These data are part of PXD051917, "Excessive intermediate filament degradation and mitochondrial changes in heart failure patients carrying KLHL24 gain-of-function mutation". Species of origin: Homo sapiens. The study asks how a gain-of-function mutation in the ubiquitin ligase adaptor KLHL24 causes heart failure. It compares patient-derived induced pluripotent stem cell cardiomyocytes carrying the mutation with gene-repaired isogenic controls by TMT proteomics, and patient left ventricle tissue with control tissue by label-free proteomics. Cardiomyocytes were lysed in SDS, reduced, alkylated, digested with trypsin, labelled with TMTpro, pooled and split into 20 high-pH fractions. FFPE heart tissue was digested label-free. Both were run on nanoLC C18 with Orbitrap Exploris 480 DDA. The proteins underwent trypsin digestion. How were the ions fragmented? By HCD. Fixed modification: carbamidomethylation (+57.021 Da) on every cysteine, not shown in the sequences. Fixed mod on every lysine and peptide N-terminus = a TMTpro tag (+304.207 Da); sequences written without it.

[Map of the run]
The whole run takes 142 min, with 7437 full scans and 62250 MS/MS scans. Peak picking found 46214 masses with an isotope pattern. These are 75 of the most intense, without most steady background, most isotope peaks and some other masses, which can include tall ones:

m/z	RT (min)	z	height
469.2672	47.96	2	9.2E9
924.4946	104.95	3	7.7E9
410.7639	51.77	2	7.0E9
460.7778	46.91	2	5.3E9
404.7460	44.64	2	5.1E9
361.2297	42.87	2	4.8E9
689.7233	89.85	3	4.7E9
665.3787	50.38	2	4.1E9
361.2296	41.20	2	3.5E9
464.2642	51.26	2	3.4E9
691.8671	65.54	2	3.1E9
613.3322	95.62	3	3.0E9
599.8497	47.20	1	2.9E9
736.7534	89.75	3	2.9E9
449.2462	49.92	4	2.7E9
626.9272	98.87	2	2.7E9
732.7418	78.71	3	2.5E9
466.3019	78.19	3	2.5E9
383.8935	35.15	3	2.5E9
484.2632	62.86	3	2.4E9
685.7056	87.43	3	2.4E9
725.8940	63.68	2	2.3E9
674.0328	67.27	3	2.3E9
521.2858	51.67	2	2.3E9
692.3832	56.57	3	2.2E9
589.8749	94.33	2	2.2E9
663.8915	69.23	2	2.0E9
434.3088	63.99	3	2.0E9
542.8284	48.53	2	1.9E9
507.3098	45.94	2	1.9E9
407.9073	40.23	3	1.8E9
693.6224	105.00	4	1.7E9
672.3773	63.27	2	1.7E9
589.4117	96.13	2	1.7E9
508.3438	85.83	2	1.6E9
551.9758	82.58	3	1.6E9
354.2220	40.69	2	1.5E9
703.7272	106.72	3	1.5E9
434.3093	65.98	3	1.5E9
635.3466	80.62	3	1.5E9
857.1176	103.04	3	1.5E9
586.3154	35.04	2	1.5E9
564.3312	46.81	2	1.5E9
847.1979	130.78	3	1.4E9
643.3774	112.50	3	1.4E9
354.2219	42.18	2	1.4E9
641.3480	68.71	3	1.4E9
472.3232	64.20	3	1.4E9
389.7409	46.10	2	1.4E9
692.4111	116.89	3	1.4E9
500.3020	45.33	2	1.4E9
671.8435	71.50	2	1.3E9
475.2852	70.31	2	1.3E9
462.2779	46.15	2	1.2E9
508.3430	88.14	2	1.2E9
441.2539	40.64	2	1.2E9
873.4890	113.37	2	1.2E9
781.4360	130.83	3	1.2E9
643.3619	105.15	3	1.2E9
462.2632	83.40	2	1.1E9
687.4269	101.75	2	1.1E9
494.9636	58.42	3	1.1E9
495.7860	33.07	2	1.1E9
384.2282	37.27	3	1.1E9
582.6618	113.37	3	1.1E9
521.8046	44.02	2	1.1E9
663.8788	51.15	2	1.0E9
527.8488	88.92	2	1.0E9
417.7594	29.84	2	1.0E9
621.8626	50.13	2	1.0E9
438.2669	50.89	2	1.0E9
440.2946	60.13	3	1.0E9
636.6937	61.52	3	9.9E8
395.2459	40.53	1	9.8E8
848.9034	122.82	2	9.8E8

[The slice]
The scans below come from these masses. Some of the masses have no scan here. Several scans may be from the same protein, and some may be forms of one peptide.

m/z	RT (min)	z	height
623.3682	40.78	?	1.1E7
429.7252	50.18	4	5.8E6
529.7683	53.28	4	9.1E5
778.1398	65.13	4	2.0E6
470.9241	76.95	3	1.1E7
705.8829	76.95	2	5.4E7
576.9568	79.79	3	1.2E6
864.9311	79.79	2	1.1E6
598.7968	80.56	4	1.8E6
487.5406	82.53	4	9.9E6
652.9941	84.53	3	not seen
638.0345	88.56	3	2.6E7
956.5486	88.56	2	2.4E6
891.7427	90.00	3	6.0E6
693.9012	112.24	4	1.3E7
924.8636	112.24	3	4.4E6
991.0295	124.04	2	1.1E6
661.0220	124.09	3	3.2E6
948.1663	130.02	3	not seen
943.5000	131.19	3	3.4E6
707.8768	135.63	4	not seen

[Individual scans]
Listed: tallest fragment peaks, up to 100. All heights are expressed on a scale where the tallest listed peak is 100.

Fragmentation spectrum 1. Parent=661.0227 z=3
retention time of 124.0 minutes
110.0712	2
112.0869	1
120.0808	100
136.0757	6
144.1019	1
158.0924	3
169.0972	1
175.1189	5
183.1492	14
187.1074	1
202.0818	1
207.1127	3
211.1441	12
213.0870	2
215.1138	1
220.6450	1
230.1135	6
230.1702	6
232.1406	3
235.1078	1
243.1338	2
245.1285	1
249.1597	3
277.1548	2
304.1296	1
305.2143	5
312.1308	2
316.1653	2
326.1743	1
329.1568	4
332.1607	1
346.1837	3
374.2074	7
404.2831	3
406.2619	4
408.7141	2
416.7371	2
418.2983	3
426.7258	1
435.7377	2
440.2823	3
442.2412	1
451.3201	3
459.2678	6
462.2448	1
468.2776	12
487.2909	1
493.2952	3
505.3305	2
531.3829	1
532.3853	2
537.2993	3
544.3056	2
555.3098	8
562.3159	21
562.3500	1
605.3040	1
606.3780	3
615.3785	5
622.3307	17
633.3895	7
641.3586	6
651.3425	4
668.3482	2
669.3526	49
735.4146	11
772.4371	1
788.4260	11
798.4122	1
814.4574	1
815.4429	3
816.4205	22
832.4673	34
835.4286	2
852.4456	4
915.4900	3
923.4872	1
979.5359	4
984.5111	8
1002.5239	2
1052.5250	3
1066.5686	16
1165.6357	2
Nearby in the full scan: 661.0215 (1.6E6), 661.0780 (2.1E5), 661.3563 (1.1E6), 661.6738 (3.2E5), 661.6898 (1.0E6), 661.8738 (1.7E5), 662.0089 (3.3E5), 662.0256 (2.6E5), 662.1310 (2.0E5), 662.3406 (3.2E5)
ID: YSNFVSFPLYLNGR
Match probability: 0.99
Protein: Heat shock protein 75 kDa, mitochondrial (TRAP1, Q12931)
Assignments: [(120.0808, "immonium F"), (669.3526, "b3"), (832.4673, "y7"), (816.4205, "b4"), (622.3307, "y5"), (1066.5686, "y9"), (183.1492, "internal-PL-CO"), (211.1441, "internal-PL"), (468.2776, "b1"), (735.4146, "y6"), (788.4260, "a4"), (555.3098, "b2"), (984.5111, "b6-H2O"), (374.2074, "internal-PLY"), (641.3586, "a3"), (136.0757, "immonium Y"), (459.2678, "y4"), (175.1189, "y1"), (305.2143, "cleaved tag"), (651.3425, "b3-H2O"), (979.5359, "y8"), (329.1568, "y3-NH3"), (537.2993, "b2-H2O"), (207.1127, "internal-SF-CO"), (346.1837, "y3"), (249.1597, "internal-LY-CO"), (440.2823, "a1"), (915.4900, "b5"), (815.4429, "y7-NH3"), (158.0924, "y1-NH3"), (232.1406, "y2"), (277.1548, "internal-LY"), (416.7371, "y7++"), (1002.5239, "b6"), (1165.6357, "y10"), (169.0972, "internal-VS-H2O"), (235.1078, "internal-SF"), (187.1074, "internal-VS"), (332.1607, "internal-SFP"), (112.0869, "immonium R-NH3"), (215.1138, "y2-NH3"), (605.3040, "y5-NH3"), (487.2909, "internal-PLYL"), (798.4122, "b4-H2O"), (442.2412, "y4-NH3"), (202.0818, "internal-SN"), (245.1285, "internal-FP")]

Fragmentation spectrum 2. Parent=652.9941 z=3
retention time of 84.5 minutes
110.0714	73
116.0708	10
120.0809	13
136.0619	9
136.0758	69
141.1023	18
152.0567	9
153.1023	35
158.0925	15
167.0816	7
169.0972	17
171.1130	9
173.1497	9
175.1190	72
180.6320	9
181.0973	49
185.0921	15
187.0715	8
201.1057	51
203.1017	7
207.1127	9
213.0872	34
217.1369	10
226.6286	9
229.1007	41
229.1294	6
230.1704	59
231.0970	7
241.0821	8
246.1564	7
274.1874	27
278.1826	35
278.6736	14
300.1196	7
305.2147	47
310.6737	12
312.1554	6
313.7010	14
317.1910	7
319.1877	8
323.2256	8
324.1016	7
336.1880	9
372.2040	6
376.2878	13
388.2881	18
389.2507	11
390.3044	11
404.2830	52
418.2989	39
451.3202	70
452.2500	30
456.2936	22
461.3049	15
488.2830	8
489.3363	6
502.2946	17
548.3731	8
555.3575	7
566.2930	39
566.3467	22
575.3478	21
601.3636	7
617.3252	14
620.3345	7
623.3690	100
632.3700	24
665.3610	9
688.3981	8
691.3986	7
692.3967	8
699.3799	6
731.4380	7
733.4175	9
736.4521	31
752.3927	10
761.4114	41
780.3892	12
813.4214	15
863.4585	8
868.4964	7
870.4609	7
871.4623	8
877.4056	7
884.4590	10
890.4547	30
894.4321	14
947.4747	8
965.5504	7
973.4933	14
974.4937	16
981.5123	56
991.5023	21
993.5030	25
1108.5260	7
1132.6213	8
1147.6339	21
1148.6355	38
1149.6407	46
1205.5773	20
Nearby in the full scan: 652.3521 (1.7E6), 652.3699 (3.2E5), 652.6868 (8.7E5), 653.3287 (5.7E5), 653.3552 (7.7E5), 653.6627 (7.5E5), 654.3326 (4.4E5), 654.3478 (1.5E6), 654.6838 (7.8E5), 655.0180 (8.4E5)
ID: M(+15.99)NVSPDVNYEELAR
Match probability: 0.99
Protein: 26S proteasome regulatory subunit 6A (PSMC3, P17980)
Assignments: [(175.1190, "y1"), (136.0758, "immonium Y"), (305.2147, "cleaved tag"), (566.2930, "b2"), (452.2500, "b1"), (993.5030, "y8"), (1205.5773, "y10"), (502.2946, "b2-CH4SO"), (158.0925, "y1-NH3"), (894.4321, "y7"), (617.3252, "y5"), (780.3892, "y6"), (752.3927, "b4"), (665.3610, "b3"), (488.2830, "y4"), (688.3981, "b4-CH4SO"), (1108.5260, "y9"), (246.1564, "y2"), (601.3636, "b3-CH4SO"), (877.4056, "y7-NH3"), (229.1294, "y2-NH3")]
Likely co-fragmented peptide: VGNGEETPMIGDK/3 at m/z 652.35, with y1 451.3202, b2 461.3049, y2 566.3467, b3 575.3478, y3 623.3690, b4 632.3700, y4 736.4521, b5 761.4114, b6 890.4547, b7 991.5023

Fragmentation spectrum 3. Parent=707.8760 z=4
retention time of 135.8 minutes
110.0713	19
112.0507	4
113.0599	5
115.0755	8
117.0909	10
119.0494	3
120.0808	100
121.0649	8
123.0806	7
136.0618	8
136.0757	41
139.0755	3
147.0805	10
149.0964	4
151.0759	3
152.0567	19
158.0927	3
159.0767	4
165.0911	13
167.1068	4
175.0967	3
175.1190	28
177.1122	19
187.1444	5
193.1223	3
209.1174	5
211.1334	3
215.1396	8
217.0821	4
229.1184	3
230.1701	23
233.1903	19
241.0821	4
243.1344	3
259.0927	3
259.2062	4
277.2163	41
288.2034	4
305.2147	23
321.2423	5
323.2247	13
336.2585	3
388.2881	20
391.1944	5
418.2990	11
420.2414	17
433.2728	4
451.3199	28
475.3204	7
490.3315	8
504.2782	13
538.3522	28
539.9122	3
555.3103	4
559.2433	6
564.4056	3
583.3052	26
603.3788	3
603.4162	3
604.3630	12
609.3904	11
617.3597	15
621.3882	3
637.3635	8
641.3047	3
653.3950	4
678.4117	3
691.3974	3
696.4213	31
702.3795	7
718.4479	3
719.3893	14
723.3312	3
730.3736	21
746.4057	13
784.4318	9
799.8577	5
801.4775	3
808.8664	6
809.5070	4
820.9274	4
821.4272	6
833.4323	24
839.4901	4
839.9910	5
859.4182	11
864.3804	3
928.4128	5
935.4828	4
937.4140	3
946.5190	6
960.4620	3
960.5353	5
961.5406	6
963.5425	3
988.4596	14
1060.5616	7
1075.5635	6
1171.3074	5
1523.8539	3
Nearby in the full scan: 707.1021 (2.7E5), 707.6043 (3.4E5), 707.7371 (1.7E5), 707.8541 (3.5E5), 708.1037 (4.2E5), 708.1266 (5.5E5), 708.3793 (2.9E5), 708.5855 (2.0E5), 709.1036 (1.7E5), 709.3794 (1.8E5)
ID: DYFEEYGKIDTIEIITDR
Match probability: 0.99
Protein: Heterogeneous nuclear ribonucleoproteins A2/B1 (HNRNPA2B1, P22626)
Assignments: [(120.0808, "immonium F"), (136.0757, "immonium Y"), (175.1190, "y1"), (583.3052, "b2"), (305.2147, "cleaved tag"), (730.3736, "b3"), (420.2414, "b1"), (617.3597, "y5"), (988.4596, "b5"), (504.2782, "y4"), (746.4057, "y6"), (859.4182, "b4"), (702.3795, "a3"), (1075.5635, "y9"), (821.4272, "b8++ M+1"), (391.1944, "y3"), (960.5353, "y8"), (839.9910, "y12++ M+1"), (653.3950, "internal-YGK"), (555.3103, "a2"), (820.9274, "b8++"), (839.4901, "y12++"), (158.0927, "y1-NH3"), (603.4162, "internal-GKI"), (960.4620, "a5")]

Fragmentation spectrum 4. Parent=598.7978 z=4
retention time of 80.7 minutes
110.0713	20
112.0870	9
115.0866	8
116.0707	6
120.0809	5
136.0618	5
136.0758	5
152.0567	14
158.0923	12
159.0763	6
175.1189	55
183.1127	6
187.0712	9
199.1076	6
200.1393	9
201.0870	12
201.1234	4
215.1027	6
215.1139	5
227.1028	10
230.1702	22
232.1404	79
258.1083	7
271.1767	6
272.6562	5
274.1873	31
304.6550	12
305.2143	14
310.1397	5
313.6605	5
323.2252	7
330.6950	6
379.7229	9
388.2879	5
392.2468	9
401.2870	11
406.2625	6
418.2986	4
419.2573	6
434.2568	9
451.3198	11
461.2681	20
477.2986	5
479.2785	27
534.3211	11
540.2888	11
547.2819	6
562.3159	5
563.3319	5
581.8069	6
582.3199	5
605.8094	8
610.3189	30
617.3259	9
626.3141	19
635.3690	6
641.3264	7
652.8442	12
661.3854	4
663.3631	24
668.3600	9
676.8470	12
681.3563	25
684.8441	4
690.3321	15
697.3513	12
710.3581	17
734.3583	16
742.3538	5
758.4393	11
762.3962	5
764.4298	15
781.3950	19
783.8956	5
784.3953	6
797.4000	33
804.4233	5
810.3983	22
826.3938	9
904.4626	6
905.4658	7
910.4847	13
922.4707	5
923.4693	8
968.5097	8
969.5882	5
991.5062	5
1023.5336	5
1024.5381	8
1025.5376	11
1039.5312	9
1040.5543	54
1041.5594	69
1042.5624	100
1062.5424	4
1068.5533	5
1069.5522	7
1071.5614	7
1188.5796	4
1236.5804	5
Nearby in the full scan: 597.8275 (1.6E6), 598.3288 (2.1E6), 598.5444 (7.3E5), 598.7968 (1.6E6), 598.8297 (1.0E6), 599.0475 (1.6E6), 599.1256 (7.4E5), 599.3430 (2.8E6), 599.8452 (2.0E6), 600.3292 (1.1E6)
ID: SSM(+15.99)AEVDAAMAARPHSIDGR
Match probability: 0.98
Protein: Heterogeneous nuclear ribonucleoproteins A2/B1 (HNRNPA2B1, P22626)
Assignments: [(232.1404, "y2"), (175.1189, "y1"), (479.2785, "b2"), (110.0713, "immonium H"), (461.2681, "b2-H2O"), (626.3141, "b3"), (781.3950, "y7"), (734.3583, "y14++"), (305.2143, "cleaved tag"), (158.0923, "y1-NH3"), (697.3513, "b4"), (676.8470, "y13++"), (540.2888, "y10++"), (392.2468, "b1"), (826.3938, "b5"), (112.0870, "immonium R-NH3"), (605.8094, "y11++"), (641.3264, "y12++"), (258.1083, "internal-DAA"), (784.3953, "y15++ M+1"), (547.2819, "y5"), (783.8956, "y15++"), (562.3159, "b3-CH4SO"), (215.1139, "y2-NH3"), (991.5062, "y9-NH3"), (762.3962, "b5-CH4SO"), (1062.5424, "y10-NH3")]

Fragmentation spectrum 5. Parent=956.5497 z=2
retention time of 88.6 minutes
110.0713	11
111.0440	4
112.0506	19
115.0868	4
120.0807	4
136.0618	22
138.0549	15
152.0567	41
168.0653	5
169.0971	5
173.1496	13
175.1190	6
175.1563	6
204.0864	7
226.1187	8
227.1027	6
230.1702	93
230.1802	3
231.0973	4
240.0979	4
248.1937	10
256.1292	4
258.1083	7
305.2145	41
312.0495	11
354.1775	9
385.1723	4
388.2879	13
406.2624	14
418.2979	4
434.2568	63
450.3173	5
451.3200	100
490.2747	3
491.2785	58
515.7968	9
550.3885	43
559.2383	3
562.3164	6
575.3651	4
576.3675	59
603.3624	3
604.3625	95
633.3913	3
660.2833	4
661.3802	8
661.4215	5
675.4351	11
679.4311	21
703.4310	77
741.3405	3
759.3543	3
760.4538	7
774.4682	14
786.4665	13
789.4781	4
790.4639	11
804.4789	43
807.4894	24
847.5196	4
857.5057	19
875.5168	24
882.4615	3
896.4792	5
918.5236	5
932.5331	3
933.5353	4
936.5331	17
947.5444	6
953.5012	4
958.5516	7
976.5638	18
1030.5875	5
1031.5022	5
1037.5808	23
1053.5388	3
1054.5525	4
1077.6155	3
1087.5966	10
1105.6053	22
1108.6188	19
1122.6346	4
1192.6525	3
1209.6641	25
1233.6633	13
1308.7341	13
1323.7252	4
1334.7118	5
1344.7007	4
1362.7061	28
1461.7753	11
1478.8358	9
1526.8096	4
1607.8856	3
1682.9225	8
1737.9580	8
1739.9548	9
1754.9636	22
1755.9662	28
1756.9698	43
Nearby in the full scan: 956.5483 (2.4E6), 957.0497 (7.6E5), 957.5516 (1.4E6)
ID: EGIVTATEQEVK
Match probability: 0.99
Protein: Heat shock protein 75 kDa, mitochondrial (TRAP1, Q12931)
Assignments: [(451.3200, "y1"), (604.3625, "b3"), (703.4310, "b4"), (434.2568, "b1"), (576.3675, "a3"), (491.2785, "b2"), (804.4789, "b5"), (550.3885, "y2"), (305.2145, "cleaved tag"), (1362.7061, "b10"), (1209.6641, "y8"), (807.4894, "y4"), (875.5168, "b6"), (1037.5808, "y6"), (1105.6053, "b8"), (679.4311, "y3"), (1108.6188, "y7"), (857.5057, "b6-H2O"), (976.5638, "b7"), (936.5331, "y5"), (406.2624, "a1"), (1233.6633, "b9"), (786.4665, "b5-H2O"), (1308.7341, "y9"), (675.4351, "a4"), (790.4639, "y4-NH3"), (1461.7753, "b11"), (1087.5966, "b8-H2O"), (1478.8358, "y11"), (958.5516, "b7-H2O"), (258.1083, "internal-EQ"), (947.5444, "precursor-H2O++"), (918.5236, "y5-H2O"), (661.4215, "y3-H2O"), (1334.7118, "a10"), (231.0973, "internal-TE"), (847.5196, "a6"), (1344.7007, "b10-H2O"), (240.0979, "internal-EQ-H2O"), (789.4781, "y4-H2O"), (1077.6155, "a8")]

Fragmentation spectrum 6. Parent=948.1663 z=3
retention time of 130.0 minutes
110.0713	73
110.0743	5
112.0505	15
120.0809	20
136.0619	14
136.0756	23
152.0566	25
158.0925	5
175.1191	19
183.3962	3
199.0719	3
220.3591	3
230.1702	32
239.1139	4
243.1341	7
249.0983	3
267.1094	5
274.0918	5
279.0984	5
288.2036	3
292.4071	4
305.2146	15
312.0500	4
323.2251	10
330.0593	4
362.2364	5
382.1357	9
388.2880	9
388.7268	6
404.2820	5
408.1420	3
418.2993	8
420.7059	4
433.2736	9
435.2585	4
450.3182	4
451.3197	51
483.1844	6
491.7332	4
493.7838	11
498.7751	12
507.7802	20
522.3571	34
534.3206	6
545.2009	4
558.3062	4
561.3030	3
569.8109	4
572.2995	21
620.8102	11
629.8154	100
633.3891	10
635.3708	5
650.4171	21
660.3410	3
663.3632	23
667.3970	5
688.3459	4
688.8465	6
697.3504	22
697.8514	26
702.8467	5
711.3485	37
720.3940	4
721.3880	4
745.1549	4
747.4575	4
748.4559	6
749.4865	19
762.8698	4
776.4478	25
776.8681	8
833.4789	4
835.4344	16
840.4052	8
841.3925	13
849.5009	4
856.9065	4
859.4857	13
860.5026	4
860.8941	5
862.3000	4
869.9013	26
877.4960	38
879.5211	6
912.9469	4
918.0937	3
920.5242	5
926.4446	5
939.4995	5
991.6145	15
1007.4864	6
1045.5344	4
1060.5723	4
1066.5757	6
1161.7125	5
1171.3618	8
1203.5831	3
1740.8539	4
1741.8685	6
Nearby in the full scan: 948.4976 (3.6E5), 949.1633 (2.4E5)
ID: GATELTHEDYMEGILEVQAK
Match probability: 0.99
Protein: 26S proteasome regulatory subunit 6A (PSMC3, P17980)
Assignments: [(629.8154, "b9++"), (110.0713, "immonium H"), (451.3197, "y1"), (877.4960, "b6"), (711.3485, "b10++"), (522.3571, "y2"), (869.9013, "b13++"), (776.4478, "b5"), (136.0756, "immonium Y"), (663.3632, "b4"), (650.4171, "y3"), (572.2995, "b8++"), (507.7802, "b7++"), (749.4865, "y4"), (991.6145, "y6"), (305.2146, "cleaved tag"), (841.3925, "b12++"), (859.4857, "b6-H2O"), (498.7751, "b7-H2O++"), (620.8102, "b9-H2O++"), (633.3891, "y3-NH3"), (433.2736, "b2"), (382.1357, "internal-HED"), (776.8681, "b11++"), (243.1341, "internal-EL"), (483.1844, "internal-THED"), (748.4559, "a5"), (534.3206, "b3"), (267.1094, "internal-HE"), (926.4446, "b14++"), (362.2364, "b1"), (1161.7125, "y8"), (635.3708, "a4"), (279.0984, "internal-DY"), (860.8941, "b13-H2O++"), (239.1139, "internal-TH"), (849.5009, "a6"), (545.2009, "internal-HEDY"), (249.0983, "internal-HE-H2O"), (408.1420, "internal-EDY")]

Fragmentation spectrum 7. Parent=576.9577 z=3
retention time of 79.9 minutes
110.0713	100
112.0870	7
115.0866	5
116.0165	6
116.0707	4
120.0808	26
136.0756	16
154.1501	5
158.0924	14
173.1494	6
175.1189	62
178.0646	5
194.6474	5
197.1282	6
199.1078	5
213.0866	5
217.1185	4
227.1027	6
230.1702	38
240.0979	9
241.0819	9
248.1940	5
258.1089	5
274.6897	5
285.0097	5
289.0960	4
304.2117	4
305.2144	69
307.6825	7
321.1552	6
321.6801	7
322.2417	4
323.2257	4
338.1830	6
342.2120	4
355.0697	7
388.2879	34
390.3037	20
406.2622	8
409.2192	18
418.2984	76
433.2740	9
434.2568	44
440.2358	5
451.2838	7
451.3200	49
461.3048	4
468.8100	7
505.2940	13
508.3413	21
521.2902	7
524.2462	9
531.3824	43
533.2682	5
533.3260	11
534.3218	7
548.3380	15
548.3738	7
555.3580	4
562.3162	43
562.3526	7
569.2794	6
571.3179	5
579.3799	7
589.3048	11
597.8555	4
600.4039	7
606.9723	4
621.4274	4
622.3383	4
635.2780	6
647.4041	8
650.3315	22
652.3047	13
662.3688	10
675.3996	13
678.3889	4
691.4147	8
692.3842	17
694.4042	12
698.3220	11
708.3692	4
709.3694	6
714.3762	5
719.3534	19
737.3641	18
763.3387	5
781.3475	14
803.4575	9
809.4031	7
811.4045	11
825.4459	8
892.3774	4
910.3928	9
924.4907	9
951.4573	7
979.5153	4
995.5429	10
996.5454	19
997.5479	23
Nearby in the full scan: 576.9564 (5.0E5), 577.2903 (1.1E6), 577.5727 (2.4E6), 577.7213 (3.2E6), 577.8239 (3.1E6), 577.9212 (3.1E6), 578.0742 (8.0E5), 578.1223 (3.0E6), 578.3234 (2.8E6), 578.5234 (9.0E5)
ID: ILCQEEQDAYR
Match probability: 0.99
Protein: Lys-63-specific deubiquitinase BRCC36 (BRCC3, P46736)
Assignments: [(418.2984, "b1"), (305.2144, "cleaved tag"), (175.1189, "y1"), (531.3824, "b2"), (390.3037, "a1"), (409.2192, "y3"), (136.0756, "immonium Y"), (781.3475, "y6"), (158.0924, "y1-NH3"), (652.3047, "y5"), (910.3928, "y7"), (524.2462, "y4"), (691.4147, "b3"), (112.0870, "immonium R-NH3"), (338.1830, "y2"), (635.2780, "y5-NH3"), (321.1552, "y2-NH3"), (763.3387, "y6-H2O"), (892.3774, "y7-H2O")]
Likely co-fragmented peptide: ESESVDKVMDQK/4 at m/z 577.57, with y1 451.3200, b2 521.2902, y2 579.3799, b3 650.3315, y3 694.4042, b4 737.3641, y4 825.4459, b6 951.4573

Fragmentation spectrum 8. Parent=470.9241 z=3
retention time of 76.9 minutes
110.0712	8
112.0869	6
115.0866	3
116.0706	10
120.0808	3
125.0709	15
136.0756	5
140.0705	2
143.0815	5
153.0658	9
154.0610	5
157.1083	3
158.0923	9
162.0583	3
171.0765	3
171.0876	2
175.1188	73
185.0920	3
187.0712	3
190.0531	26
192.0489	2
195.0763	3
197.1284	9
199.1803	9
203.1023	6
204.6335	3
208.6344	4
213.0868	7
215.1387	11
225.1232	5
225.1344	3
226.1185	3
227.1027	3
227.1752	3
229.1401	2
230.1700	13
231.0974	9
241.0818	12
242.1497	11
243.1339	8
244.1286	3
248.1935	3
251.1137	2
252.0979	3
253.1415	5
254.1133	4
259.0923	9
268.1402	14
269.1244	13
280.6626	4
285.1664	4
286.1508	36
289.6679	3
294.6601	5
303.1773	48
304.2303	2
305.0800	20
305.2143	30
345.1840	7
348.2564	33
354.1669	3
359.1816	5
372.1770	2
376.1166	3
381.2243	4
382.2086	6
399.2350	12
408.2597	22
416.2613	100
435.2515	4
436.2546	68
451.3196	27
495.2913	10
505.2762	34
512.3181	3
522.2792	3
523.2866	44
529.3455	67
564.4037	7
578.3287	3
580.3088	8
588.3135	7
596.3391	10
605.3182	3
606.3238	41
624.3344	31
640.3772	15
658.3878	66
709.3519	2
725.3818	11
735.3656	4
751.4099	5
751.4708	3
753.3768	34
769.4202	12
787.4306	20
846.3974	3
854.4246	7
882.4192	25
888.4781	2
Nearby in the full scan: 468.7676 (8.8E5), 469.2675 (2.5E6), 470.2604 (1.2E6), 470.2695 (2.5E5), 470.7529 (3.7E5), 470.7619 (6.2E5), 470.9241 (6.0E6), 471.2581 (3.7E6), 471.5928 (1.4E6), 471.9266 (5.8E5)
ID: MSTEEIIQR
Match probability: 0.99
Protein: 26S proteasome regulatory subunit 6A (PSMC3, P17980)
Assignments: [(416.2613, "y3"), (175.1188, "y1"), (436.2546, "b1"), (529.3455, "y4"), (658.3878, "y5"), (303.1773, "y2"), (523.2866, "b2"), (606.3238, "b3-H2O"), (286.1508, "y2-NH3"), (505.2762, "b2-H2O"), (753.3768, "b4"), (624.3344, "b3"), (305.2143, "cleaved tag"), (882.4192, "b5"), (408.2597, "a1"), (787.4306, "y6"), (640.3772, "y5-H2O"), (769.4202, "y6-H2O"), (399.2350, "y3-NH3"), (241.0818, "internal-EE-H2O"), (242.1497, "internal-IQ"), (725.3818, "a4"), (215.1387, "internal-EI-CO"), (596.3391, "a3"), (495.2913, "a2"), (259.0923, "internal-EE"), (158.0923, "y1-NH3"), (199.1803, "internal-II-CO"), (231.0974, "internal-TE"), (243.1339, "internal-EI"), (854.4246, "a5"), (213.0868, "internal-TE-H2O"), (203.1023, "internal-TE-CO"), (112.0869, "immonium R-NH3"), (225.1232, "internal-EI-H2O"), (735.3656, "b4-H2O"), (285.1664, "y2-H2O"), (208.6344, "y3++"), (157.1083, "y1-H2O"), (512.3181, "y4-NH3"), (227.1752, "internal-II"), (354.1669, "internal-EEI-H2O"), (372.1770, "internal-EEI"), (888.4781, "y7")]

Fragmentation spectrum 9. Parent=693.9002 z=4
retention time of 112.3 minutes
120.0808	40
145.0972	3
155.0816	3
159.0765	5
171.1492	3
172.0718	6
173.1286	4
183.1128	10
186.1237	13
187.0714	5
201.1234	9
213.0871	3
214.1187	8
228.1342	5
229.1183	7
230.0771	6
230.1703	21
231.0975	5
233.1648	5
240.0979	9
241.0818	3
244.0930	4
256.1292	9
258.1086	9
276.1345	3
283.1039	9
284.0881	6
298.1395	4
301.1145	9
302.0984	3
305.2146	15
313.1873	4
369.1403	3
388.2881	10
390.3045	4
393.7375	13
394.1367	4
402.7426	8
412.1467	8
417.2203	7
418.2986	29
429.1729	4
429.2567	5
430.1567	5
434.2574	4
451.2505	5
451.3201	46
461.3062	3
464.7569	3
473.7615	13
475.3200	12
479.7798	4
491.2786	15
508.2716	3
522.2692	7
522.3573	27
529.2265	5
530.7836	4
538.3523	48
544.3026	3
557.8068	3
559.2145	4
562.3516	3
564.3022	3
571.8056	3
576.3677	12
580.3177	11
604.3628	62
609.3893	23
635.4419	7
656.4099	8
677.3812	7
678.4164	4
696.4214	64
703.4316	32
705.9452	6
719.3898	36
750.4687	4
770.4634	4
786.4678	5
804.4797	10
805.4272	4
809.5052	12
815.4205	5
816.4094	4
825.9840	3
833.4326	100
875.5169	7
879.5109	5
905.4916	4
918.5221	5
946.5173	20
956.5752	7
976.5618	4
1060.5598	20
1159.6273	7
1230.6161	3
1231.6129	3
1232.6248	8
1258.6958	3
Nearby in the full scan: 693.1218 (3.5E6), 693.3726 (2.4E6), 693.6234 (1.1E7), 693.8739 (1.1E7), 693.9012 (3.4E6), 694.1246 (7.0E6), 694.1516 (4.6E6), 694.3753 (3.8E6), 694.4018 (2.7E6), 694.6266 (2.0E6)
Compared with scan 5, the neutral mass is about 860.49 Da heavier. Recurring here: scan 5's b1, b2, b3, b4, b5, b6, b7 and y1.
ID: EGIVTATEQEVKEDIAK
Match probability: 0.99
Protein: Heat shock protein 75 kDa, mitochondrial (TRAP1, Q12931)
Assignments: [(604.3628, "b3"), (451.3201, "y1"), (703.4316, "b4"), (522.3573, "y2"), (305.2146, "cleaved tag"), (491.2786, "b2"), (576.3677, "a3"), (804.4797, "b5"), (656.4099, "y6++"), (875.5169, "b6"), (635.4419, "y3"), (677.3812, "internal-KED"), (705.9452, "y7++"), (786.4678, "b5-H2O"), (879.5109, "y5"), (750.4687, "y4"), (434.2574, "b1"), (770.4634, "y8++"), (976.5618, "b7"), (825.9840, "y9-NH3++")]

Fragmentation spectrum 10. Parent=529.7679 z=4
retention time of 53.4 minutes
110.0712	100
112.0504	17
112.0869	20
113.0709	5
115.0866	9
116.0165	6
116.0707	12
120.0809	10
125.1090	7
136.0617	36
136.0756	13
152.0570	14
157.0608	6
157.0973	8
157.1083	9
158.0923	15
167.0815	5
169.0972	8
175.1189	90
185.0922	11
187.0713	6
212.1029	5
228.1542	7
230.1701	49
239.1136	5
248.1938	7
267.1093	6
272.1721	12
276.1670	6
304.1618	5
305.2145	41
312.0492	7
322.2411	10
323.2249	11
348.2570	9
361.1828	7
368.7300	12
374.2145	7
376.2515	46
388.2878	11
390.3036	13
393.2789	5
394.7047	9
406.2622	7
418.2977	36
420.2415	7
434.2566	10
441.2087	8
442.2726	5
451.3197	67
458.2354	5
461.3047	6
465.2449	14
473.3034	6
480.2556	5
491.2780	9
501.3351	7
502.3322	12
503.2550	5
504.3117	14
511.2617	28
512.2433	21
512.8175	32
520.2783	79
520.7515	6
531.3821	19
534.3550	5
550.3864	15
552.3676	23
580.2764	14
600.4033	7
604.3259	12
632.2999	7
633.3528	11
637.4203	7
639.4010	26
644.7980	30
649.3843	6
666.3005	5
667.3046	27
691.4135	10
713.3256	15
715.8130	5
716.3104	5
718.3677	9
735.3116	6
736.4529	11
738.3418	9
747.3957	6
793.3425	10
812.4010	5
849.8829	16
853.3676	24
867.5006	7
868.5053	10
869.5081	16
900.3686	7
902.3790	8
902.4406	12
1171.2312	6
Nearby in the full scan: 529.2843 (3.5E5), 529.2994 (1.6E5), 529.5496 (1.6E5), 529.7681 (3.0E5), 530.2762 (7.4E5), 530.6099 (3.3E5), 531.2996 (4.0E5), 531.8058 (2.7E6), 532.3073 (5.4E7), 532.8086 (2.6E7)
ID: ILCHEQQDREEAQR
Match probability: 0.99
Protein: Serine/threonine-protein kinase 16 (STK16, O75716)
Assignments: [(110.0712, "immonium H"), (175.1189, "y1"), (305.2145, "cleaved tag"), (418.2977, "b1"), (644.7980, "y10++"), (112.0869, "immonium R-NH3"), (531.3821, "b2"), (849.8829, "y13++"), (713.3256, "y11++"), (158.0923, "y1-NH3"), (580.2764, "y9++"), (390.3036, "a1"), (691.4135, "b3"), (793.3425, "y12++"), (394.7047, "y6++"), (157.1083, "y1-H2O"), (632.2999, "y5"), (374.2145, "y3"), (503.2550, "y4")]

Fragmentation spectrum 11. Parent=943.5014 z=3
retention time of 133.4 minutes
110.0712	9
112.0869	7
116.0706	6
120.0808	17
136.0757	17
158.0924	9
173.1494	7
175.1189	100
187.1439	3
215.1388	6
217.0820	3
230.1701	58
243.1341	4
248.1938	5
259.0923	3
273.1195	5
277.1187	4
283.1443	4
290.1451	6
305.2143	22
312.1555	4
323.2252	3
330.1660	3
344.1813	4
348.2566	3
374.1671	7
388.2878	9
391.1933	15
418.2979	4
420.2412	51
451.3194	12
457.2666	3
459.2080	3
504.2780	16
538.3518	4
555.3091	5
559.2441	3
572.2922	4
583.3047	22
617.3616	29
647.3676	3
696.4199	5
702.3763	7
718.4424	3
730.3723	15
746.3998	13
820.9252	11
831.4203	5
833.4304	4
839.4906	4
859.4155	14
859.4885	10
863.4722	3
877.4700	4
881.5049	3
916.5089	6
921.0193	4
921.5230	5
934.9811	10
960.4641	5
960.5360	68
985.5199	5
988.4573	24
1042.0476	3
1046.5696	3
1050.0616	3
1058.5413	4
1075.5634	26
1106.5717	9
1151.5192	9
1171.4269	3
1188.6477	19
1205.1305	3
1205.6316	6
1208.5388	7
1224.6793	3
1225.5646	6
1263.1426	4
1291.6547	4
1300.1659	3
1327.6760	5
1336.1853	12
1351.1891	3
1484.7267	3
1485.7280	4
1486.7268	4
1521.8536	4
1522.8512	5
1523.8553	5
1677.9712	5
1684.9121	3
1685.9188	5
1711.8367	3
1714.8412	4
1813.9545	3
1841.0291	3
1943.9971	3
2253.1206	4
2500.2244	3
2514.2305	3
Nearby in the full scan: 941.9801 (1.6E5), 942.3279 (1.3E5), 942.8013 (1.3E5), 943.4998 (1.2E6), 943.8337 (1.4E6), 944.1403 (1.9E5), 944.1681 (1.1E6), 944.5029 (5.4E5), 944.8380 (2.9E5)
Same neutral mass as scan 3, in a different charge state, but 2 min earlier. Recurring here: scan 3's y1, y3, y4, y5, y6, y8, y9 and y12++.
ID: DYFEEYGKIDTIEIITDR
Match probability: 0.99
Protein: Heterogeneous nuclear ribonucleoproteins A2/B1 (HNRNPA2B1, P22626)
Assignments: [(175.1189, "y1"), (960.5360, "y8"), (420.2412, "b1"), (617.3616, "y5"), (1075.5634, "y9"), (988.4573, "b5"), (305.2143, "cleaved tag"), (583.3047, "b2"), (1188.6477, "y10"), (136.0757, "immonium Y"), (120.0808, "immonium F"), (504.2780, "y4"), (730.3723, "b3"), (391.1933, "y3"), (859.4155, "b4"), (746.3998, "y6"), (820.9252, "b8++"), (934.9811, "b10++"), (859.4885, "y7"), (1106.5717, "b13++"), (1151.5192, "b6"), (158.0924, "y1-NH3"), (112.0869, "immonium R-NH3"), (702.3763, "a3"), (374.1671, "y3-NH3"), (1208.5388, "b7"), (215.1388, "internal-TI"), (290.1451, "y2"), (1205.6316, "y17++ M+1"), (273.1195, "y2-NH3"), (555.3091, "a2"), (921.5230, "y13++ M+1"), (960.4641, "a5"), (1677.9712, "y12"), (831.4203, "a4"), (877.4700, "b9++"), (839.4906, "y12++"), (921.0193, "y13++"), (243.1341, "internal-IE"), (277.1187, "internal-FE"), (1058.5413, "y9-NH3"), (344.1813, "internal-TIE"), (312.1555, "internal-IDT-H2O"), (459.2080, "internal-DTIE"), (457.2666, "internal-TIEI"), (259.0923, "internal-EE"), (1205.1305, "y17++"), (1042.0476, "b12++"), (718.4424, "internal-GKID"), (217.0820, "internal-DT"), (330.1660, "internal-IDT"), (1841.0291, "y13"), (187.1439, "internal-TI-CO"), (1050.0616, "y15++")]

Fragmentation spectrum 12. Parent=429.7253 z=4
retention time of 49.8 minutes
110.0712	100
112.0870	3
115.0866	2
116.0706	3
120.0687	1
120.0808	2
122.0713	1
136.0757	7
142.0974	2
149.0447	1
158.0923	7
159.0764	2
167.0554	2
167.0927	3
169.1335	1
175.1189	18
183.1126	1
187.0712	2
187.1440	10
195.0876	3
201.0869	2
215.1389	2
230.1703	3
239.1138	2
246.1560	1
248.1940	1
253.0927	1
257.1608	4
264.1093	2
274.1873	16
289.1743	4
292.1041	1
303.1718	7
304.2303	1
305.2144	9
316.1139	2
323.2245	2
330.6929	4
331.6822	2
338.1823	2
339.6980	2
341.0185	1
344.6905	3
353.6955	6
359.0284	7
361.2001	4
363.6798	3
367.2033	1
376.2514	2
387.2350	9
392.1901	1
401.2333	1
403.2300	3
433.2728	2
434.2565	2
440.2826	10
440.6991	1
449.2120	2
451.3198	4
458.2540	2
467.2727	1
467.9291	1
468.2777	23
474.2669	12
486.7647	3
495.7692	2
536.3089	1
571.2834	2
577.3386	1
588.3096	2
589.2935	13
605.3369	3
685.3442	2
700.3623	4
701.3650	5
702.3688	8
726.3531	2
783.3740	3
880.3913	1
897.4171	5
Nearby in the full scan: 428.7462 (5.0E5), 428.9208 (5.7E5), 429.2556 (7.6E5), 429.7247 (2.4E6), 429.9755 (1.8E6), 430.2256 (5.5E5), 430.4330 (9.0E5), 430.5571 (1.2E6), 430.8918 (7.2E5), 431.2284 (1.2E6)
ID: YHTINGHN(+0.98)AEVR
Match probability: 0.99
Protein: Heterogeneous nuclear ribonucleoproteins A2/B1 (HNRNPA2B1, P22626)
Assignments: [(110.0712, "immonium H"), (468.2777, "b1"), (175.1189, "y1"), (274.1873, "y2"), (589.2935, "y5"), (474.2669, "y4"), (440.2826, "a1"), (187.1440, "internal-TI-CO"), (305.2144, "cleaved tag"), (136.0757, "immonium Y"), (158.0923, "y1-NH3"), (303.1718, "b2++"), (353.6955, "b3++"), (897.4171, "y8"), (257.1608, "y2-NH3"), (403.2300, "y3"), (486.7647, "b6-H2O++"), (344.6905, "b3-H2O++"), (167.0927, "internal-GH-CO"), (363.6798, "y6++"), (195.0876, "internal-GH"), (112.0870, "immonium R-NH3"), (783.3740, "y7"), (605.3369, "b2"), (159.0764, "internal-N(+0.98)A-CO"), (187.0712, "internal-N(+0.98)A"), (316.1139, "internal-N(+0.98)AE"), (449.2120, "y8++"), (495.7692, "b6++"), (458.2540, "b5-H2O++"), (239.1138, "internal-HT"), (571.2834, "y5-H2O"), (201.0869, "internal-AE"), (726.3531, "y6"), (215.1389, "internal-TI"), (253.0927, "internal-HN(+0.98)"), (577.3386, "a2"), (880.3913, "y8-NH3"), (392.1901, "y7++"), (440.6991, "y8-NH3++"), (401.2333, "b4-H2O++")]

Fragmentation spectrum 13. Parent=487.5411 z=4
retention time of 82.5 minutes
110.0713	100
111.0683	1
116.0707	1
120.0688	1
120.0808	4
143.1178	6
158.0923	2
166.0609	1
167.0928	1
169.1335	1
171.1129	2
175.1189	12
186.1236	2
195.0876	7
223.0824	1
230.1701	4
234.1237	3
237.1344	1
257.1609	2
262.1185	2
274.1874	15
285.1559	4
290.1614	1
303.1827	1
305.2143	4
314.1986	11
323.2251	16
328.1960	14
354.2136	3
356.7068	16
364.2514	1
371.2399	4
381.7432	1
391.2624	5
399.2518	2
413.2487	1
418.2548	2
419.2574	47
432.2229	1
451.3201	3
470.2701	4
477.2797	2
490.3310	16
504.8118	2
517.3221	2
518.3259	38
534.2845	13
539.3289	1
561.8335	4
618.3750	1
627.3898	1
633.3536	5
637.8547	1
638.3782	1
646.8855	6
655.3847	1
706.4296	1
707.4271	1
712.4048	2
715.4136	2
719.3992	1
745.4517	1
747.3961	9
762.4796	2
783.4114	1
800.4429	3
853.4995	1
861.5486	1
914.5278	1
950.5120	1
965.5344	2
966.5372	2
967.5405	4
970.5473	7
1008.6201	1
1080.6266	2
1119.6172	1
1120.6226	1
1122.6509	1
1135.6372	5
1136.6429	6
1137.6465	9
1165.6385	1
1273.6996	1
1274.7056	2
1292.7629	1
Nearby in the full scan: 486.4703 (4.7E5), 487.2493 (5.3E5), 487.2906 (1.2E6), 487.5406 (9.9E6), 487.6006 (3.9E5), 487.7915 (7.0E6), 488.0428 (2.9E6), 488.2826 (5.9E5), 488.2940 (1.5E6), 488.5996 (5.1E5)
ID: unassigned

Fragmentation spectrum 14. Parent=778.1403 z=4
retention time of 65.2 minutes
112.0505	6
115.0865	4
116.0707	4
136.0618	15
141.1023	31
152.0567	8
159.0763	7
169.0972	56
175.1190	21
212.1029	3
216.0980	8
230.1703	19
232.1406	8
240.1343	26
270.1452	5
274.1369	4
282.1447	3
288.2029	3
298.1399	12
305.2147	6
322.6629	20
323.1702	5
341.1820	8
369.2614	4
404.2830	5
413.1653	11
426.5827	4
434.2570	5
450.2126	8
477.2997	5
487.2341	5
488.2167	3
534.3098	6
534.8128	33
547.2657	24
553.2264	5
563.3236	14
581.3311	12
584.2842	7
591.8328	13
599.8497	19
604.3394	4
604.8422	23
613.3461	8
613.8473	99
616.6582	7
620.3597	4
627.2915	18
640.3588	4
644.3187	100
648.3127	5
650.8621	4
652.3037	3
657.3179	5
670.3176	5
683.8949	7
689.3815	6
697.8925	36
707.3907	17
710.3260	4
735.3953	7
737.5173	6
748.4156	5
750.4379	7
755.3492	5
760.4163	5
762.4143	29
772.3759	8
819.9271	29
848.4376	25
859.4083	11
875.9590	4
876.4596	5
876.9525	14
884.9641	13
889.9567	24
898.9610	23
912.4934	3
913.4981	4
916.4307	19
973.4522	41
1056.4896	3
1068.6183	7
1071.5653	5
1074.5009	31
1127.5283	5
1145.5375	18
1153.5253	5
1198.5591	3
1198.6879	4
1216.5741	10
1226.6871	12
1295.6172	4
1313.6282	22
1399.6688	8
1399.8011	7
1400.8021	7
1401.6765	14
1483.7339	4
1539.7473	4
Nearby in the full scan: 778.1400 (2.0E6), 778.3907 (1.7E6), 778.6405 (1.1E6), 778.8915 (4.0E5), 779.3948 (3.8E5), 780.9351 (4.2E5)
ID: KSEDGTPAEDGTPAATGGSQPPSMGR
Match probability: 0.99
Protein: Isoform 2 of Myb-binding protein 1A (MYBBP1A, Q9BQG0-2) (or a close relative)
Assignments: [(644.3187, "y6"), (613.8473, "b6++"), (169.0972, "internal-PA"), (973.4522, "y10"), (697.8925, "b8++"), (534.8128, "b4++"), (1074.5009, "y11"), (141.1023, "internal-PA-CO"), (819.9271, "b10++"), (762.4143, "b9++"), (240.1343, "internal-PAA"), (848.4376, "b11++"), (889.9567, "b12-H2O++"), (547.2657, "y5"), (898.9610, "b12++"), (604.8422, "b6-H2O++"), (1313.6282, "y14"), (175.1190, "y1"), (322.6629, "y6++"), (916.4307, "y9"), (1145.5375, "y12"), (627.2915, "y6-NH3"), (563.3236, "b5++"), (298.1399, "internal-PAE"), (1226.6871, "b6"), (413.1653, "internal-PAED"), (859.4083, "y8"), (1216.5741, "y13"), (232.1406, "y2"), (772.3759, "y7"), (216.0980, "internal-SQ"), (450.2126, "y4"), (341.1820, "internal-TPAA"), (1068.6183, "b4"), (159.0763, "internal-GT"), (305.2147, "cleaved tag"), (737.5173, "b1"), (689.3815, "b8-NH3++"), (648.3127, "y14-H2O++"), (477.2997, "b3++"), (323.1702, "internal-QPP"), (755.3492, "y7-NH3"), (1127.5283, "y12-H2O"), (487.2341, "y10++"), (270.1452, "internal-TPA"), (657.3179, "y14++"), (1295.6172, "y14-H2O"), (369.2614, "b1++"), (1198.6879, "a6"), (274.1369, "y5++"), (282.1447, "internal-PPS"), (1056.4896, "y11-H2O"), (1198.5591, "y13-H2O")]

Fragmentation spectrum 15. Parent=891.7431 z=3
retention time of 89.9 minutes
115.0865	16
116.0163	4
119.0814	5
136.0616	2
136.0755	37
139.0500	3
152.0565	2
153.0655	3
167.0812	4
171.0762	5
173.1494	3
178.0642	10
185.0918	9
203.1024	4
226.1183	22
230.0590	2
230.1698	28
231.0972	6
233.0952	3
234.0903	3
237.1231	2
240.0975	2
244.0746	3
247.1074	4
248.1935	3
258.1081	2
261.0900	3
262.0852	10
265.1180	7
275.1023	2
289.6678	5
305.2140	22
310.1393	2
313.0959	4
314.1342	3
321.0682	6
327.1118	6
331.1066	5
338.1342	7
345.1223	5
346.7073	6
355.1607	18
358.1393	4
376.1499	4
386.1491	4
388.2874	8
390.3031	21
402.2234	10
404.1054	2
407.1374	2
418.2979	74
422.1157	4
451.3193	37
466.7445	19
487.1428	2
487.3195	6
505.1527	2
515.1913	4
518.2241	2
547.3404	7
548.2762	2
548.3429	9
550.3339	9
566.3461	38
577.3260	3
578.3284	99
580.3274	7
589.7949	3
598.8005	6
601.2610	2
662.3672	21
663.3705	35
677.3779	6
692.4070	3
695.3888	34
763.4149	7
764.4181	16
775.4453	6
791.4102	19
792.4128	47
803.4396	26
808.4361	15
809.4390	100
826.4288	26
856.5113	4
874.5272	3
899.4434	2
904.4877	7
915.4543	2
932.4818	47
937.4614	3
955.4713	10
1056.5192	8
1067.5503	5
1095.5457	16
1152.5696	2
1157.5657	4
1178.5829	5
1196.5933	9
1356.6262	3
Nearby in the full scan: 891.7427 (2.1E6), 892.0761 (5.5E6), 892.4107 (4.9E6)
ID: ICPQEYTCCTTEMEDK
Match probability: 0.99
Protein: Glypican-6 (GPC6, Q9Y625)
Assignments: [(578.3284, "b2"), (418.2979, "b1"), (932.4818, "b5"), (566.3461, "y2"), (451.3193, "y1"), (136.0755, "immonium Y"), (695.3888, "y3"), (803.4396, "b4"), (826.4288, "y4"), (305.2140, "cleaved tag"), (226.1183, "internal-PQ"), (390.3031, "a1"), (355.1607, "internal-PQE"), (1095.5457, "b6"), (262.0852, "internal-TC"), (955.4713, "y5"), (185.0918, "internal-TT-H2O"), (1196.5933, "b7"), (550.3339, "a2"), (1056.5192, "y6"), (265.1180, "internal-YT"), (904.4877, "a5"), (321.0682, "internal-CC"), (775.4453, "a4"), (231.0972, "internal-TE"), (677.3779, "y3-H2O"), (1067.5503, "a6"), (1178.5829, "b7-H2O"), (422.1157, "internal-TCC"), (247.1074, "internal-YT-H2O"), (203.1024, "internal-TT"), (515.1913, "internal-CPQE"), (1157.5657, "y7"), (386.1491, "internal-CPQ"), (234.0903, "internal-TC-CO"), (937.4614, "y5-H2O"), (1356.6262, "b8"), (261.0900, "internal-EM"), (244.0746, "internal-TC-H2O"), (233.0952, "internal-EM-CO"), (404.1054, "internal-TCC-H2O"), (240.0975, "internal-QE-H2O"), (915.4543, "b5-NH3"), (237.1231, "internal-YT-CO"), (258.1081, "internal-QE"), (518.2241, "internal-PQEY")]

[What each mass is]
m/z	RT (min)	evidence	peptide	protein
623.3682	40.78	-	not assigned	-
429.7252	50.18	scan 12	YHTINGHN(+0.98)AEVR	HNRNPA2B1
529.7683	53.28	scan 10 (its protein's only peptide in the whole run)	ILCHEQQDREEAQR	STK16 (rests on one peptide)
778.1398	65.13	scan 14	KSEDGTPAEDGTPAATGGSQPPSMGR	MYBBP1A (or a close relative)
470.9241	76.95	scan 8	MSTEEIIQR	PSMC3
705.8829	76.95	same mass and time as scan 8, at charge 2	MSTEEIIQR	PSMC3
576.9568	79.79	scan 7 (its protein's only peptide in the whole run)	ILCQEEQDAYR	BRCC3 (rests on one peptide)
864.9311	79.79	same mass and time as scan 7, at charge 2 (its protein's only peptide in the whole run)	ILCQEEQDAYR	BRCC3 (rests on one peptide)
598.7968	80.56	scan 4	SSM(+15.99)AEVDAAMAARPHSIDGR	HNRNPA2B1
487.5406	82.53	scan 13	not assigned	-
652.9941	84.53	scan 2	M(+15.99)NVSPDVNYEELAR	PSMC3
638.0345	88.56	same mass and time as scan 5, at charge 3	EGIVTATEQEVK	TRAP1
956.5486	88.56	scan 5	EGIVTATEQEVK	TRAP1
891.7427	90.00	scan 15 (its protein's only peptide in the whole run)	ICPQEYTCCTTEMEDK	GPC6 (rests on one peptide)
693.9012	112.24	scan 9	EGIVTATEQEVKEDIAK	TRAP1
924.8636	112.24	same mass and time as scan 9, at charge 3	EGIVTATEQEVKEDIAK	TRAP1
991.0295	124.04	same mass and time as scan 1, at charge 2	YSNFVSFPLYLNGR	TRAP1
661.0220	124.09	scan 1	YSNFVSFPLYLNGR	TRAP1
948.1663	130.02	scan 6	GATELTHEDYMEGILEVQAK	PSMC3
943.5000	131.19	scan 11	DYFEEYGKIDTIEIITDR	HNRNPA2B1
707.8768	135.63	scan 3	DYFEEYGKIDTIEIITDR	HNRNPA2B1

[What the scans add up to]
- Scans 1, 5 and 9: 3 peptides of Heat shock protein 75 kDa, mitochondrial (TRAP1, Q12931). These scans cover residues 277-290 and 450-466 of its 704 residues.
- Scans 2, 6 and 8: 3 peptides of 26S proteasome regulatory subunit 6A (PSMC3, P17980). These scans cover residues 36-44, 373-386 and 411-430 of its 439 residues.
- Scans 3, 4, 11 and 12: 3 peptides of Heterogeneous nuclear ribonucleoproteins A2/B1 (HNRNPA2B1, P22626). These scans cover residues 70-89, 130-147 and 174-185 of its 353 residues.